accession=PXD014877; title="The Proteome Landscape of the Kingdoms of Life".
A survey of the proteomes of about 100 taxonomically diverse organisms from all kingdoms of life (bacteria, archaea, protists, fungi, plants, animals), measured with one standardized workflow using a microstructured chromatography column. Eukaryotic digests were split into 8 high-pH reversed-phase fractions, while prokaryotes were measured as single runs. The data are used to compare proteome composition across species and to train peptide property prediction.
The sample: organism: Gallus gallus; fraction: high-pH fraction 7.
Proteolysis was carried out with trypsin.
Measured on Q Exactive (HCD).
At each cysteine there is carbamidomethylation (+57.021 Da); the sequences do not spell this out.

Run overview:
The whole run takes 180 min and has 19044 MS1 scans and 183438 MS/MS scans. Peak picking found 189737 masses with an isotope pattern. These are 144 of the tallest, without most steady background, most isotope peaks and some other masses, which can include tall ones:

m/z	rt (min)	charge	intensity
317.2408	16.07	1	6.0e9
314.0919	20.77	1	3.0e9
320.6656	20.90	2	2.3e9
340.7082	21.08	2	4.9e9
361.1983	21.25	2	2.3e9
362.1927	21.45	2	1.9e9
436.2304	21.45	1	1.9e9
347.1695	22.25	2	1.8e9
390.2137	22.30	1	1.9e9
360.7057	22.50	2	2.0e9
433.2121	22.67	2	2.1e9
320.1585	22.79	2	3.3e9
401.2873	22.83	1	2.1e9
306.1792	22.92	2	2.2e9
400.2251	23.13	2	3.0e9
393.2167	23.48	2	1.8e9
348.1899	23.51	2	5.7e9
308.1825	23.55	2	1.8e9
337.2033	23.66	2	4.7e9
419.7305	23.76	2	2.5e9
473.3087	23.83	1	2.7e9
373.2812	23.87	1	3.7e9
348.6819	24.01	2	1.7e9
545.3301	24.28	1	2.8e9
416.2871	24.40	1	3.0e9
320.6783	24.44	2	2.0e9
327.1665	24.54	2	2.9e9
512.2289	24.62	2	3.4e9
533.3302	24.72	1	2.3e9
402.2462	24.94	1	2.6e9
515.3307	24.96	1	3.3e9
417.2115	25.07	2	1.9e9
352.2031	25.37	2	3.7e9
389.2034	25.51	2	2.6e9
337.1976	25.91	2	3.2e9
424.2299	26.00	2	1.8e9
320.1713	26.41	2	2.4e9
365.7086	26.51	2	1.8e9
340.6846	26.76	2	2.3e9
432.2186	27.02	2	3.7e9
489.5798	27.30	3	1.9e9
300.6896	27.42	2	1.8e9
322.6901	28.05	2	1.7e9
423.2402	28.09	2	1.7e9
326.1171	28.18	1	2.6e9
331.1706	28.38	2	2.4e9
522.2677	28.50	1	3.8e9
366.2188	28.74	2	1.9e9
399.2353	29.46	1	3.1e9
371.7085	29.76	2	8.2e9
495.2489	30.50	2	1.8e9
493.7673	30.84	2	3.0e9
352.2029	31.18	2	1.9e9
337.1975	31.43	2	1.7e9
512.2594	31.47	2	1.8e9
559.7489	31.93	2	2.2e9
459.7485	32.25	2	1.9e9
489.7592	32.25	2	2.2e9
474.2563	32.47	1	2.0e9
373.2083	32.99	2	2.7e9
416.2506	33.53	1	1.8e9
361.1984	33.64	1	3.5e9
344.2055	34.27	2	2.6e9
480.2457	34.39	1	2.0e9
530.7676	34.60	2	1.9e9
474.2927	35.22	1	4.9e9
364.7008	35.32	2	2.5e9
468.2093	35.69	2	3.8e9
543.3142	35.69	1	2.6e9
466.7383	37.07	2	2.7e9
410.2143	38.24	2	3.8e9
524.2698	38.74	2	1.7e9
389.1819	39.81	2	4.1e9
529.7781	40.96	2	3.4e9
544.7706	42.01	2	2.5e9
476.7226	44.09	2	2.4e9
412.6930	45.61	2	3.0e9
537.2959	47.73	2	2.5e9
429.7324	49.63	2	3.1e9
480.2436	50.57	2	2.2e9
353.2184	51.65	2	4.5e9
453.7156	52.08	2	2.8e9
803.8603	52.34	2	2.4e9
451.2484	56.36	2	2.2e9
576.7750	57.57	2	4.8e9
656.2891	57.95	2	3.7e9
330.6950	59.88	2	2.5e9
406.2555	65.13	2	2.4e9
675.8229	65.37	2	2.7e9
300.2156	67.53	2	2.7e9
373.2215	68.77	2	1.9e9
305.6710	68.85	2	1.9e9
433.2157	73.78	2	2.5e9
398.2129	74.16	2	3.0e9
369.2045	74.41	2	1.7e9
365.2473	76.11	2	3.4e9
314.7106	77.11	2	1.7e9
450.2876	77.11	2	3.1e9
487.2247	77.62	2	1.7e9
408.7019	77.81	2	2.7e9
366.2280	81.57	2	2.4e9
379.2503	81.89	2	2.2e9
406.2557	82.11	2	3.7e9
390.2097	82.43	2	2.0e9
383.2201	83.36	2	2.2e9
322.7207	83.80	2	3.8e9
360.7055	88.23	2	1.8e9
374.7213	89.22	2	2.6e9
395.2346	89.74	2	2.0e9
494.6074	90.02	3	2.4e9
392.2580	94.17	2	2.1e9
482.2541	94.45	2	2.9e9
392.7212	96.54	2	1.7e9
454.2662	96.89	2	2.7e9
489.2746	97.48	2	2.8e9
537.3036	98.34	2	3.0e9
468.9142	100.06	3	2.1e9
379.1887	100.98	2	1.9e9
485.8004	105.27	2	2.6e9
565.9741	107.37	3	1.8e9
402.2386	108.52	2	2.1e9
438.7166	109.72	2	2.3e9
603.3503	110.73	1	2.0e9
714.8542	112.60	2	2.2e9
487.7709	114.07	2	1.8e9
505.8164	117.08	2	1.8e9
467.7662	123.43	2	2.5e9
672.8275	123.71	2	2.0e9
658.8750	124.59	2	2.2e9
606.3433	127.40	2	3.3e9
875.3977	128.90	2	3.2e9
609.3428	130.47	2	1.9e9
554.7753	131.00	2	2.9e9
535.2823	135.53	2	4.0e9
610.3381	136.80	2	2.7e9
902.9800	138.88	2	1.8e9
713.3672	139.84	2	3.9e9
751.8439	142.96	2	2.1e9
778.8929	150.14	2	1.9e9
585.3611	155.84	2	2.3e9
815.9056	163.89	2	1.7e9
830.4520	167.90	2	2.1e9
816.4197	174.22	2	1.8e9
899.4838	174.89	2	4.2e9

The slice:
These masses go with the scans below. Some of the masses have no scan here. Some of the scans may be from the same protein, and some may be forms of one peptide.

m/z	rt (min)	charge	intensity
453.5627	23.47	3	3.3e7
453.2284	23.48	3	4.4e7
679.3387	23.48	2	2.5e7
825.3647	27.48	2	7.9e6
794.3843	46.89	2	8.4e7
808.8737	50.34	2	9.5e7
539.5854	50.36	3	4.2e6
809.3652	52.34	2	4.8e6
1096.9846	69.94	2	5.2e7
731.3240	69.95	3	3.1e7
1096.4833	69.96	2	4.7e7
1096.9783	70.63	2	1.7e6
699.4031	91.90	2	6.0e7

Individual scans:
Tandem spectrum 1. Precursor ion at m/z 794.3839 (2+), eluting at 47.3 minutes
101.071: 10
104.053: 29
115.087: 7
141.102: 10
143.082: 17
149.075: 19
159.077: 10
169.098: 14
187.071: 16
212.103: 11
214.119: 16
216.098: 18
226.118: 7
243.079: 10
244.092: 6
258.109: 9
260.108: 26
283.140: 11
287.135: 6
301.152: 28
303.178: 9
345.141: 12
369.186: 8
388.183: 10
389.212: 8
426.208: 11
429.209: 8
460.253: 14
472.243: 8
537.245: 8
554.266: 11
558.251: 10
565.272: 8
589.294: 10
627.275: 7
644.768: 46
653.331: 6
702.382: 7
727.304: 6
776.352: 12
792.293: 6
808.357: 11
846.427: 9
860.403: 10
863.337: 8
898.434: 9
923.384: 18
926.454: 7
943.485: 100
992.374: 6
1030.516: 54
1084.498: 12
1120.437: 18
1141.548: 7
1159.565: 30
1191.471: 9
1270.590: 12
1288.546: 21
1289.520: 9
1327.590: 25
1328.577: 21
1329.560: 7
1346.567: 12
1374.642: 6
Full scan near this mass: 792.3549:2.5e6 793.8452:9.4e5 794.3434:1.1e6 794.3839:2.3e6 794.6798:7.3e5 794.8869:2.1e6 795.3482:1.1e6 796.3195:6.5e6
Top hit: AAASQESPGSLEAGNAK
Conf.: 99%
From: Sister chromatid cohesion protein PDS5 homolog A (PDS5A, Q5F3V3)
Peak annotations: {"y(10)": 943.485, "y(11)": 1030.516, "y(12)": 1159.565, "b(4)": 301.152, "int(SQ)": 216.098, "b(2)": 143.082, "b(3)": 214.119, "y(5)": 460.253, "int(SQE)": 345.141, "y(13)-NH3": 1270.590, "b(4)-H2O": 283.140, "b(6)": 558.251, "Imm-Q": 101.071, "y(6)": 589.294, "int(AS)": 159.077, "y(9)": 846.427, "int(QE)": 258.109, "y(4)": 389.212, "b(5)": 429.209, "y(10)++": 472.243, "b(7)-H2O": 627.275, "y(7)": 702.382, "a(2)": 115.087, "y(10)-NH3": 926.454, "y(12)-H2O": 1141.548, "int(ASQ)": 287.135, "y(14)": 1374.642}

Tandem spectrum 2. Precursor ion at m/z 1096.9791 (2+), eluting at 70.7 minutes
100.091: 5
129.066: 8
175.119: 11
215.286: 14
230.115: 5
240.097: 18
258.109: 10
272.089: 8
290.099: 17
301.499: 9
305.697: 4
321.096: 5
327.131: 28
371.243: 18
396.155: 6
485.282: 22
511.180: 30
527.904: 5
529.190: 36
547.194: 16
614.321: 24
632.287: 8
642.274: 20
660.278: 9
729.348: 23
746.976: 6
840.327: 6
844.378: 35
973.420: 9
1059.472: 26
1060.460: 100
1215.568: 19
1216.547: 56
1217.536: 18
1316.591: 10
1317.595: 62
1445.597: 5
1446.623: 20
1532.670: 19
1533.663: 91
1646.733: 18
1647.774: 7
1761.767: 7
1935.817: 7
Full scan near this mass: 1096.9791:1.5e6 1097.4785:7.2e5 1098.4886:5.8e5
Top hit: EQSSDISETGVSEN(+0.98)DENPVR
Conf.: 99%
From: Sister chromatid cohesion protein PDS5 homolog A (PDS5A, Q5F3V3)
Peak annotations: {"y(9)": 1060.460, "y(14)": 1533.663, "y(12)": 1317.595, "y(11)": 1216.547, "b(5)-H2O": 529.190, "y(7)": 844.378, "b(3)-H2O": 327.131, "y(5)": 614.321, "y(6)": 729.348, "y(4)": 485.282, "b(6)-H2O": 642.274, "y(13)": 1446.623, "b(2)-H2O": 240.097, "y(15)": 1646.733, "y(3)": 371.243, "int(SSD)": 290.099, "b(5)": 547.194, "y(1)": 175.119, "b(2)": 258.109, "b(6)": 660.278, "y(8)": 973.420, "a(6)": 632.287, "int(SSD-H2O)": 272.089, "y(16)": 1761.767, "y(18)": 1935.817, "a(2)": 230.115}

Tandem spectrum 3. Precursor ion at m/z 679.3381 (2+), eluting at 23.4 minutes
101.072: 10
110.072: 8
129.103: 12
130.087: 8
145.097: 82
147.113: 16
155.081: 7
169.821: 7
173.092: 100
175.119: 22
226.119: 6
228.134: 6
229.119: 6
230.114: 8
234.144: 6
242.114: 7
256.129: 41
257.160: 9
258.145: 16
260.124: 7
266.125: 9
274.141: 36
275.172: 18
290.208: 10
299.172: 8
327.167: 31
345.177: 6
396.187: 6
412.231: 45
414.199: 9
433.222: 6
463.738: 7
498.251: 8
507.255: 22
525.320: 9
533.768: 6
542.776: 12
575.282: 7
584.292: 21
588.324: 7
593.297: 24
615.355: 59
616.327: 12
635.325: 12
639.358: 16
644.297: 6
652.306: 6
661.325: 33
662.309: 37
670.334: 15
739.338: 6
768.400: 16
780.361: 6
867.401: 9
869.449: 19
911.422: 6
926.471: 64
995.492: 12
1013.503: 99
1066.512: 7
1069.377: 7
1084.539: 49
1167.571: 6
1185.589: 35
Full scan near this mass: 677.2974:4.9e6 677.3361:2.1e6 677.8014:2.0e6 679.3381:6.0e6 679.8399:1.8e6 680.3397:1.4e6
Top hit: TATASGTENIHQK
Conf.: 99%
From: Sister chromatid cohesion protein PDS5 homolog A (PDS5A, Q5F3V3)
Peak annotations: {"b(2)": 173.092, "y(9)": 1013.503, "a(2)": 145.097, "y(8)": 926.471, "y(10)": 1084.539, "y(3)": 412.231, "b(3)-H2O": 256.129, "b(3)": 274.141, "y(11)": 1185.589, "b(4)-H2O": 327.167, "y(11)++": 593.297, "y(9)++": 507.255, "y(11)-H2O++": 584.292, "y(7)": 869.449, "y(2)": 275.172, "y(2)-NH3": 258.145, "y(1)": 147.113, "y(5)": 639.358, "y(6)": 768.400, "precursor-H2O++": 670.334, "y(10)++": 542.776, "y(1)-H2O": 129.103, "y(9)-H2O": 995.492, "Imm-Q": 101.072, "int(HQ)": 266.125, "y(2)-H2O": 257.160, "b(5)-H2O": 414.199, "y(4)": 525.320, "y(1)-NH3": 130.087, "y(9)-H2O++": 498.251, "Imm-H": 110.072, "y(8)++": 463.738, "b(2)-H2O": 155.081, "int(TAS)": 260.124, "int(TAS-H2O)": 242.114, "y(10)-H2O++": 533.768, "b(4)": 345.177, "y(11)-H2O": 1167.571, "int(NI)": 228.134}

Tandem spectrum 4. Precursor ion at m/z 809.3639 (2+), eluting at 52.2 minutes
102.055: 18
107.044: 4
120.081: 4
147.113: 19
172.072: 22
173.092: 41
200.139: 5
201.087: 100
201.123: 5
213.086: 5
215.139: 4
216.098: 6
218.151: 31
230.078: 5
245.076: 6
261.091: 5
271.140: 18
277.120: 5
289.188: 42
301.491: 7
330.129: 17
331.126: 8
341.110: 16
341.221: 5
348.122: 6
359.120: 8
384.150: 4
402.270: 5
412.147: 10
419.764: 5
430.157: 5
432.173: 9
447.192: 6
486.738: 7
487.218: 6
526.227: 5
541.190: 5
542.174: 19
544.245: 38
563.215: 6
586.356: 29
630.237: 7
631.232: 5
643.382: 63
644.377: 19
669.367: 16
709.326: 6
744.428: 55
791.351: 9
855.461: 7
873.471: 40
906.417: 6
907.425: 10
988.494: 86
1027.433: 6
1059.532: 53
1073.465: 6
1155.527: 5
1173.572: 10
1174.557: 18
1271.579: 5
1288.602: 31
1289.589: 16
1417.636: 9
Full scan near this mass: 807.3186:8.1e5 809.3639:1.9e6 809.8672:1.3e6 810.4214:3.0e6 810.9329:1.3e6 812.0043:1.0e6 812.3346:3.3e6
Top hit: AEENN(+0.98)ADETGPSLAAK
Conf.: 75%
Close rivals: AEEN(+0.98)NADETGPSLAAK (20%)
The doubt is over which residue is modified.
From: Sister chromatid cohesion protein PDS5 homolog A (PDS5A, Q5F3V3)
Peak annotations, taking the likeliest candidate: {"b(2)": 201.087, "y(10)": 988.494, "y(7)": 643.382, "y(8)": 744.428, "y(11)": 1059.532, "y(3)": 289.188, "a(2)": 173.092, "y(9)": 873.471, "y(13)": 1288.602, "y(2)": 218.151, "y(6)": 586.356, "b(5)-NH3": 542.174, "y(1)": 147.113, "y(12)": 1174.557, "Imm-E": 102.055, "b(3)": 330.129, "int(ENN(+0.98)-H2O)": 341.110, "y(14)": 1417.636, "int(ENN(+0.98))": 359.120, "y(9)-H2O": 855.461, "b(6)": 630.237, "y(14)++": 709.326, "int(DE)": 245.076, "int(NN(+0.98))": 230.078, "int(ENN(+0.98)A)": 430.157, "y(13)-NH3": 1271.579, "y(2)-H2O": 200.139, "b(5)-H2O": 541.190, "y(2)-NH3": 201.123, "y(4)": 402.270}

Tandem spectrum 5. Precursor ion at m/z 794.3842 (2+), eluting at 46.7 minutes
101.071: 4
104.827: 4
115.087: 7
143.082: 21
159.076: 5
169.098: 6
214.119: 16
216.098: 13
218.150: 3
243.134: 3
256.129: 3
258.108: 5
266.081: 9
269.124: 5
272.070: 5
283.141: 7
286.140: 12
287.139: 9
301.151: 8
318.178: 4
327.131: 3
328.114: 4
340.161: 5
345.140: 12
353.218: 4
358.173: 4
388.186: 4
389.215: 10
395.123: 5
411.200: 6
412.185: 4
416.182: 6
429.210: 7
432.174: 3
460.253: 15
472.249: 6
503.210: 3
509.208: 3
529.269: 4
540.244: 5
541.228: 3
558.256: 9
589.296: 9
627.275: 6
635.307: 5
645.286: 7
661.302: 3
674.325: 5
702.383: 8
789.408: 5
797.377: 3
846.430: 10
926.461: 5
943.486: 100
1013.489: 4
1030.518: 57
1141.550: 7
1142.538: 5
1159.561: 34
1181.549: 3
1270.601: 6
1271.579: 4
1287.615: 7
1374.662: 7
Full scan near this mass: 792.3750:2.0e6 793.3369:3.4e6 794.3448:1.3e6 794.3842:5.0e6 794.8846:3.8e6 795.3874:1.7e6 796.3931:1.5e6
Same precursor as scan 1. Recurring here: that scan's y(6), y(7), y(9), y(10), y(10)++, y(11), y(12) and y(14).
Top hit: AAASQESPGSLEAGNAK
Conf.: 99%
From: Sister chromatid cohesion protein PDS5 homolog A (PDS5A, Q5F3V3)
Peak annotations: {"y(10)": 943.486, "y(11)": 1030.518, "y(12)": 1159.561, "b(2)": 143.082, "b(3)": 214.119, "y(5)": 460.253, "int(SQ)": 216.098, "int(SQE)": 345.140, "y(9)": 846.430, "y(4)": 389.215, "y(6)": 589.296, "b(6)": 558.256, "b(4)": 301.151, "y(7)": 702.383, "y(13)": 1287.615, "b(4)-H2O": 283.141, "y(12)-H2O": 1141.550, "b(5)": 429.210, "y(14)": 1374.662, "b(7)": 645.286, "a(2)": 115.087, "y(13)-NH3": 1270.601, "b(7)-H2O": 627.275, "b(5)-H2O": 411.200, "y(10)++": 472.249, "int(QE)": 258.108, "int(AS)": 159.076, "y(13)-H2O++": 635.307, "y(10)-NH3": 926.461, "y(12)-NH3": 1142.538, "y(8)": 789.408, "b(6)-H2O": 540.244, "Imm-Q": 101.071, "b(5)-NH3": 412.185, "int(AASQ)": 358.173, "y(11)-NH3": 1013.489, "int(LE)": 243.134, "b(13)-H2O": 1181.549, "int(SQES)": 432.174, "b(6)-NH3": 541.228, "y(2)": 218.150, "int(SQE-H2O)": 327.131}

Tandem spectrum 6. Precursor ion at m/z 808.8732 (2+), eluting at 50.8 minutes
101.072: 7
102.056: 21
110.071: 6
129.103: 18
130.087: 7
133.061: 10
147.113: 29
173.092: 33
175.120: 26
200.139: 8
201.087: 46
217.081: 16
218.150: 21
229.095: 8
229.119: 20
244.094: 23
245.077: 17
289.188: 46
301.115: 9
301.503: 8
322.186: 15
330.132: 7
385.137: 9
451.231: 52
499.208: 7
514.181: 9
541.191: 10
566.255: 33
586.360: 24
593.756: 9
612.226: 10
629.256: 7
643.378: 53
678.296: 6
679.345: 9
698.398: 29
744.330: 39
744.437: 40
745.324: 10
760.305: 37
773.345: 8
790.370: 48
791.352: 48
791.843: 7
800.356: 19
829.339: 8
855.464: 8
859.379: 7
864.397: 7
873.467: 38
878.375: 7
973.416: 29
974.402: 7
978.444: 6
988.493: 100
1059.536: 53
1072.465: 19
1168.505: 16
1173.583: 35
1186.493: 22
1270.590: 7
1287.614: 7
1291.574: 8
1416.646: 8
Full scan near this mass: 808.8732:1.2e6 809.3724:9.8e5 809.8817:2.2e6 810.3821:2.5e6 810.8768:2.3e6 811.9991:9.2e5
Top hit: AEENNADETGPSLAAK
Conf.: 99%
From: Sister chromatid cohesion protein PDS5 homolog A (PDS5A, Q5F3V3)
Peak annotations: {"y(10)": 988.493, "y(11)": 1059.536, "y(7)": 643.378, "b(2)": 201.087, "y(3)": 289.188, "y(8)": 744.437, "y(9)": 873.467, "y(12)": 1173.583, "a(2)": 173.092, "y(1)": 147.113, "y(6)": 586.360, "int(EN)": 244.094, "Imm-E": 102.056, "y(2)": 218.150, "precursor-NH3++": 800.356, "y(1)-H2O": 129.103, "int(DE)": 245.077, "int(DE-CO)": 217.081, "b(6)-NH3": 612.226, "b(5)-NH3": 541.191, "int(NAD)": 301.115, "int(NN)": 229.095, "y(14)": 1416.646, "y(15)++": 773.345, "y(2)-H2O": 200.139, "y(9)-H2O": 855.464, "b(3)": 330.132, "y(1)-NH3": 130.087, "y(13)-NH3": 1270.590, "b(6)": 629.256, "y(13)": 1287.614}

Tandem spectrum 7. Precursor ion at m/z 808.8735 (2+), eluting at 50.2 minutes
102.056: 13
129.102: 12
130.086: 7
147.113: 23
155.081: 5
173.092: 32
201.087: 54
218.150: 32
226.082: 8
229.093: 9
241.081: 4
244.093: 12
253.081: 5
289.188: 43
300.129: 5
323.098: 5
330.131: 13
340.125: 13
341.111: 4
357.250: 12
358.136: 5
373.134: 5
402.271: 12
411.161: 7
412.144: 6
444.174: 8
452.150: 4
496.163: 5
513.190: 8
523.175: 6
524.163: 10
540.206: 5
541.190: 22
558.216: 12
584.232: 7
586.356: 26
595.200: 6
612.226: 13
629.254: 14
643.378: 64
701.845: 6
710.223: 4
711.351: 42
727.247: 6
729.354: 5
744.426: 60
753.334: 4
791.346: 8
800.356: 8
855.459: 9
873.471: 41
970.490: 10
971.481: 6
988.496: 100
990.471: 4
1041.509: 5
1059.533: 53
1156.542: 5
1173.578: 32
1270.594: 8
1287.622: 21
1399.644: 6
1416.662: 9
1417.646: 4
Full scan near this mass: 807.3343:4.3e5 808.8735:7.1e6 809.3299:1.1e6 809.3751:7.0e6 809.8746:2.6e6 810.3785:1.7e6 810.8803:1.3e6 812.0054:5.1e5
Same precursor as scan 6. Recurring here: scan 6's y(7), y(8), y(9), y(10), y(11), y(12), y(13) and y(14).
Top hit: AEENNADETGPSLAAK
Conf.: 99%
From: Sister chromatid cohesion protein PDS5 homolog A (PDS5A, Q5F3V3)
Peak annotations: {"y(10)": 988.496, "y(7)": 643.378, "y(8)": 744.426, "b(2)": 201.087, "y(11)": 1059.533, "y(3)": 289.188, "y(9)": 873.471, "a(2)": 173.092, "y(2)": 218.150, "y(12)": 1173.578, "y(6)": 586.356, "y(1)": 147.113, "b(5)-NH3": 541.190, "y(13)": 1287.622, "b(6)": 629.254, "b(3)": 330.131, "Imm-E": 102.056, "b(6)-NH3": 612.226, "int(ENN-H2O)": 340.125, "int(EN)": 244.093, "y(4)": 402.271, "b(5)": 558.216, "y(1)-H2O": 129.102, "y(10)-H2O": 970.490, "y(9)-H2O": 855.459, "y(14)": 1416.662, "int(NN)": 229.093, "precursor-NH3++": 800.356, "int(EN-H2O)": 226.082, "y(13)-NH3": 1270.594, "b(4)": 444.174, "y(1)-NH3": 130.086, "b(7)-NH3": 727.247, "y(14)-NH3": 1399.644, "int(ENN)": 358.136, "y(12)-NH3": 1156.542, "b(5)-H2O": 540.206, "int(GP)": 155.081, "int(EEN)": 373.134, "int(NNA)": 300.129}

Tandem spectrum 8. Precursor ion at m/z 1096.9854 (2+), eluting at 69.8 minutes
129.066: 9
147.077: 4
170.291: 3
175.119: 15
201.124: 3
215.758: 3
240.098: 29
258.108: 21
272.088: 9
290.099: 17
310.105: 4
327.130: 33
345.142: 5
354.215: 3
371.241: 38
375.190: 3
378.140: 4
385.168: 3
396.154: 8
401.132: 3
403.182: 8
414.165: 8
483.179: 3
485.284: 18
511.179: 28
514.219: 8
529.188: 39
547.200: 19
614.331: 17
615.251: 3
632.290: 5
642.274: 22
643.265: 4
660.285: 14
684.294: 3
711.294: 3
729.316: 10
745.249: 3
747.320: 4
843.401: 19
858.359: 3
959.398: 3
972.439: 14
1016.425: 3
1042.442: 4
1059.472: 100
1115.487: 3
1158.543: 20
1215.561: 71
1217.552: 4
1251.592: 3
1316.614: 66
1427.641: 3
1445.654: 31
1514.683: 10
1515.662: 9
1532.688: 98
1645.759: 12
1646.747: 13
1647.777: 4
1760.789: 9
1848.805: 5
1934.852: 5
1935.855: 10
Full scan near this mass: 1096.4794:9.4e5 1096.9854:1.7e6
Top hit: EQSSDISETGVSENDENPVR selected as M+1
Conf.: 99%
From: Sister chromatid cohesion protein PDS5 homolog A (PDS5A, Q5F3V3)
Peak annotations: {"y(9)": 1059.472, "y(14)": 1532.688, "y(11)": 1215.561, "y(12)": 1316.614, "b(5)-H2O": 529.188, "y(3)": 371.241, "b(3)-H2O": 327.130, "y(13)": 1445.654, "b(2)-H2O": 240.098, "b(6)-H2O": 642.274, "b(2)": 258.108, "y(10)": 1158.543, "y(7)": 843.401, "b(5)": 547.200, "y(4)": 485.284, "int(SSD)": 290.099, "y(5)": 614.331, "y(1)": 175.119, "y(8)": 972.439, "b(6)": 660.285, "y(15)": 1645.759, "b(7)-H2O": 729.316, "y(14)-H2O": 1514.683, "y(18) isotope": 1935.855, "y(16)": 1760.789, "int(SSD-H2O)": 272.088, "y(14)-NH3": 1515.662, "b(4)-H2O": 414.165, "int(SSDI)": 403.182, "a(6)": 632.290, "y(18)": 1934.852, "b(3)": 345.142, "b(7)": 747.320, "y(9)-NH3": 1042.442, "b(6)-NH3": 643.265, "b(9)-H2O": 959.398, "y(13)-H2O": 1427.641, "b(11)-H2O": 1115.487, "b(10)-H2O": 1016.425, "b(8)-H2O": 858.359, "int(IS)": 201.124, "y(3)-NH3": 354.215}

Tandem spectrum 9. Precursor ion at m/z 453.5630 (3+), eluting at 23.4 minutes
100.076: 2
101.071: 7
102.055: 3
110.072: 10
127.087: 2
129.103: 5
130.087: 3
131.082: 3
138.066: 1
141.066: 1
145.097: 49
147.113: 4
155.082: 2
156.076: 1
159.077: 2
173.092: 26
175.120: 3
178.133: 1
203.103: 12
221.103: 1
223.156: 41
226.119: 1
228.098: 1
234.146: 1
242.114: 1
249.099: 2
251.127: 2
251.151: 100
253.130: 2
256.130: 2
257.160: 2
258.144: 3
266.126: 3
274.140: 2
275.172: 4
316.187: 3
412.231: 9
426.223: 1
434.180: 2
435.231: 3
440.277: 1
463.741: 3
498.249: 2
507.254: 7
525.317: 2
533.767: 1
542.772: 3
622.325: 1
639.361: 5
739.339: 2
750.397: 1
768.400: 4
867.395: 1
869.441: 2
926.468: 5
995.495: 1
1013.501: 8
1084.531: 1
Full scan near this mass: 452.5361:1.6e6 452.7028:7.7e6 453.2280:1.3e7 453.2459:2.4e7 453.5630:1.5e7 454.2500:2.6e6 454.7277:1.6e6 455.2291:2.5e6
Top hit: TATASGTENIHQK selected as M+1
Conf.: 99%
From: Sister chromatid cohesion protein PDS5 homolog A (PDS5A, Q5F3V3)
Peak annotations: {"int(IH)": 251.151, "a(2)": 145.097, "int(IH-CO)": 223.156, "b(2)": 173.092, "Imm-H": 110.072, "y(3)": 412.231, "y(9)": 1013.501, "Imm-Q": 101.071, "y(9)++": 507.254, "y(5)": 639.361, "y(1)-H2O": 129.103, "y(8)": 926.468, "y(1)": 147.113, "y(6)": 768.400, "y(2)": 275.172, "Imm-E": 102.055, "y(2)-NH3": 258.144, "int(AS-CO)": 131.082, "y(8)++": 463.741, "y(7)++": 435.231, "y(1)-NH3": 130.087, "int(HQ)": 266.126, "y(10)++": 542.772, "int(AS)": 159.077, "y(2)-H2O": 257.160, "y(7)": 869.441, "y(9)-H2O++": 498.249, "y(4)": 525.317, "b(3)": 274.140, "b(2)-H2O": 155.082, "b(3)-H2O": 256.130, "int(AS-H2O)": 141.066, "y(5)-NH3": 622.325, "y(7)-H2O++": 426.223, "y(10)-H2O++": 533.767, "y(9)-H2O": 995.495, "y(10)": 1084.531, "y(6)-H2O": 750.397}

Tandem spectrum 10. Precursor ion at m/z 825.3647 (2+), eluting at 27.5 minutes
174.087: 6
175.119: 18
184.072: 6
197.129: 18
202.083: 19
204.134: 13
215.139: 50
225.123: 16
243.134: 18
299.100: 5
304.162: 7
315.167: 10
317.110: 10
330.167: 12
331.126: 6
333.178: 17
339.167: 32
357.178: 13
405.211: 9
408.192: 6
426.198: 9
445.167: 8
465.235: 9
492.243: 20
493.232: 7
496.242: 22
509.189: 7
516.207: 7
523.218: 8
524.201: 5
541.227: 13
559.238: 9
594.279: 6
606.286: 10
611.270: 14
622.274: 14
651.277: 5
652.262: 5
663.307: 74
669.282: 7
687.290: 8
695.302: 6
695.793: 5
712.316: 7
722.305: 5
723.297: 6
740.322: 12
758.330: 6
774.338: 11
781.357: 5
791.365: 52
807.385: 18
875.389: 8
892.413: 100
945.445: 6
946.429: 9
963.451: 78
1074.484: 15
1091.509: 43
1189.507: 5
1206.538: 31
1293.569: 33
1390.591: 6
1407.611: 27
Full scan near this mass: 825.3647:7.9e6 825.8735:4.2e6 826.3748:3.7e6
Top hit: EINSDQATQGNSTER
Conf.: 90%
From: Sister chromatid cohesion protein PDS5 homolog A (PDS5A, Q5F3V3)
Peak annotations: {"y(8)": 892.413, "y(9)": 963.451, "y(6)": 663.307, "y(7)": 791.365, "a(2)": 215.139, "y(10)": 1091.509, "y(12)": 1293.569, "b(3)-H2O": 339.167, "y(11)": 1206.538, "y(13)": 1407.611, "y(4)": 492.243, "int(NS)": 202.083, "y(1)": 175.119, "b(2)": 243.134, "b(2)-H2O": 225.123, "y(10)-NH3": 1074.484, "b(5)-H2O": 541.227, "b(3)": 357.178, "b(7)-H2O": 740.322, "y(7)-NH3": 774.338, "y(5)": 606.286, "int(NSD)": 317.110, "int(INS)": 315.167, "b(4)-H2O": 426.198, "y(3)": 405.211, "y(9)-NH3": 946.429, "b(5)": 559.238, "int(NSDQ)": 445.167, "b(6)": 687.290, "y(8)-NH3": 875.389, "y(2)": 304.162, "b(6)-H2O": 669.282, "y(13)-H2O++": 695.302, "y(9)-H2O": 945.445, "y(13)-NH3": 1390.591, "int(NS-H2O)": 184.072, "int(NS-CO)": 174.087, "b(7)": 758.330, "int(SDQ)": 331.126, "y(13)-NH3++": 695.793, "y(11)-NH3": 1189.507, "int(NSD-H2O)": 299.100}

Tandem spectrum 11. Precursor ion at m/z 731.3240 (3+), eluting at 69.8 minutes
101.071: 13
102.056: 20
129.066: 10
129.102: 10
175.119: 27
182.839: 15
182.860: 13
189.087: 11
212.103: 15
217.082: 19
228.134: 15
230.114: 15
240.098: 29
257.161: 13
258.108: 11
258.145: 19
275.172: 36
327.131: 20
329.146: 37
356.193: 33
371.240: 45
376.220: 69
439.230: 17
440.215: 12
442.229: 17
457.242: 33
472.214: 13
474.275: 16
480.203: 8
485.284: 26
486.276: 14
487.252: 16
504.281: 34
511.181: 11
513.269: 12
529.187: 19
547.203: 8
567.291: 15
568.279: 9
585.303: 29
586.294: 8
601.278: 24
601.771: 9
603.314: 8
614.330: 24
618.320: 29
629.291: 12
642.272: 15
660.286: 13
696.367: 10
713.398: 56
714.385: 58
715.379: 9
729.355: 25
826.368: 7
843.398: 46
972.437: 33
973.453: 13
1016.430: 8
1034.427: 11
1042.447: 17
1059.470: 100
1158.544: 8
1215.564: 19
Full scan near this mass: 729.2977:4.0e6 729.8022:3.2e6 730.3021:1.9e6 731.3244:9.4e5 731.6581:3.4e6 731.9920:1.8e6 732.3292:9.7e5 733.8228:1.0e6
Relative to scan 2, the neutral mass is about 0.99 Da lighter. The peaks in common include scan 2's b(2), b(5), b(6), y(1), y(3), y(4), y(5) and y(6). Moved by the same mass: scan 2's y(7) to 843.398, y(8) to 972.437, y(9) to 1059.470, y(11) to 1215.564.
Top hit: EQSSDISETGVSENDENPVR
Conf.: 99%
From: Sister chromatid cohesion protein PDS5 homolog A (PDS5A, Q5F3V3)
Peak annotations: {"y(9)": 1059.470, "y(7)": 843.398, "y(3)": 371.240, "y(8)": 972.437, "b(2)-H2O": 240.098, "y(1)": 175.119, "y(4)": 485.284, "y(6)": 729.355, "y(5)": 614.330, "a(1)": 102.056, "b(3)-H2O": 327.131, "b(5)-H2O": 529.187, "y(11)": 1215.564, "int(SE)": 217.082, "int(TGV)": 258.145, "y(9)-NH3": 1042.447, "b(6)-H2O": 642.272, "a(2)": 230.114, "int(NP)": 212.103, "Imm-Q": 101.071, "b(6)": 660.286, "y(2)-NH3": 257.161, "int(ENPV)": 440.215, "b(2)": 258.108, "int(SE-CO)": 189.087, "b(10)": 1034.427, "y(10)": 1158.544, "b(5)": 547.203, "b(10)-H2O": 1016.430, "y(7)-NH3": 826.368}

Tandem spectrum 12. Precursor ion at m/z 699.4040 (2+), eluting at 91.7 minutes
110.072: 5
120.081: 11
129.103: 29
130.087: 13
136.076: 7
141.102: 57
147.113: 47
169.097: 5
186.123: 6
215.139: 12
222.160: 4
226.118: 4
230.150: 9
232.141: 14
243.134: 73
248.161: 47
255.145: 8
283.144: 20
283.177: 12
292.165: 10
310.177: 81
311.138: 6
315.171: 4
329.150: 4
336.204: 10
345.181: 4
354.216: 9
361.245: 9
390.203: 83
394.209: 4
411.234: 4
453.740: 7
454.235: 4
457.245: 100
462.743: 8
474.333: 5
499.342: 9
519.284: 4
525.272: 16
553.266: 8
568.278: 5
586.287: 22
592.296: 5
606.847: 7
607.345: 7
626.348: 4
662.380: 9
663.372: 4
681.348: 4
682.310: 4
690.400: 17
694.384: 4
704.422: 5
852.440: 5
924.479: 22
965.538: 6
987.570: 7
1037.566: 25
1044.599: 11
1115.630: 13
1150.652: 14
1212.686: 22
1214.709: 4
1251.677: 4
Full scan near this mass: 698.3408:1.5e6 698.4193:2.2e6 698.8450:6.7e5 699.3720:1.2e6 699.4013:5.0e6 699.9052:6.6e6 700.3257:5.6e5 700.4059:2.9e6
Top hit: unassigned

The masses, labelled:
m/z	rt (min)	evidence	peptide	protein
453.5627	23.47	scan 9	TATASGTENIHQK selected as M+1	PDS5A
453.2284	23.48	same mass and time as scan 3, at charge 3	TATASGTENIHQK	PDS5A
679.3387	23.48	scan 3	TATASGTENIHQK	PDS5A
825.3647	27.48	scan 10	EINSDQATQGNSTER	PDS5A
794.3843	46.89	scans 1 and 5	AAASQESPGSLEAGNAK	PDS5A
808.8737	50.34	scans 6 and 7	AEENNADETGPSLAAK	PDS5A
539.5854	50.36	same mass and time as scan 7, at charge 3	AEENNADETGPSLAAK	PDS5A
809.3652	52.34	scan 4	AEENN(+0.98)ADETGPSLAAK (site uncertain)	PDS5A
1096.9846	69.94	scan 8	EQSSDISETGVSENDENPVR selected as M+1	PDS5A
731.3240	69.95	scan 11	EQSSDISETGVSENDENPVR	PDS5A
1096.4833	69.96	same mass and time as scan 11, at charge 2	EQSSDISETGVSENDENPVR	PDS5A
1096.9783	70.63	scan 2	EQSSDISETGVSEN(+0.98)DENPVR	PDS5A
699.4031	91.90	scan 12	unassigned	-

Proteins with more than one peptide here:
- Scans 1, 2, 3, 4, 5, 6, 7, 8, 9, 10 and 11: 5 peptides of Sister chromatid cohesion protein PDS5 homolog A (PDS5A, Q5F3V3). These scans cover residues 1178-1197, 1213-1227, 1232-1260 and 1292-1308 of its 1330 residues.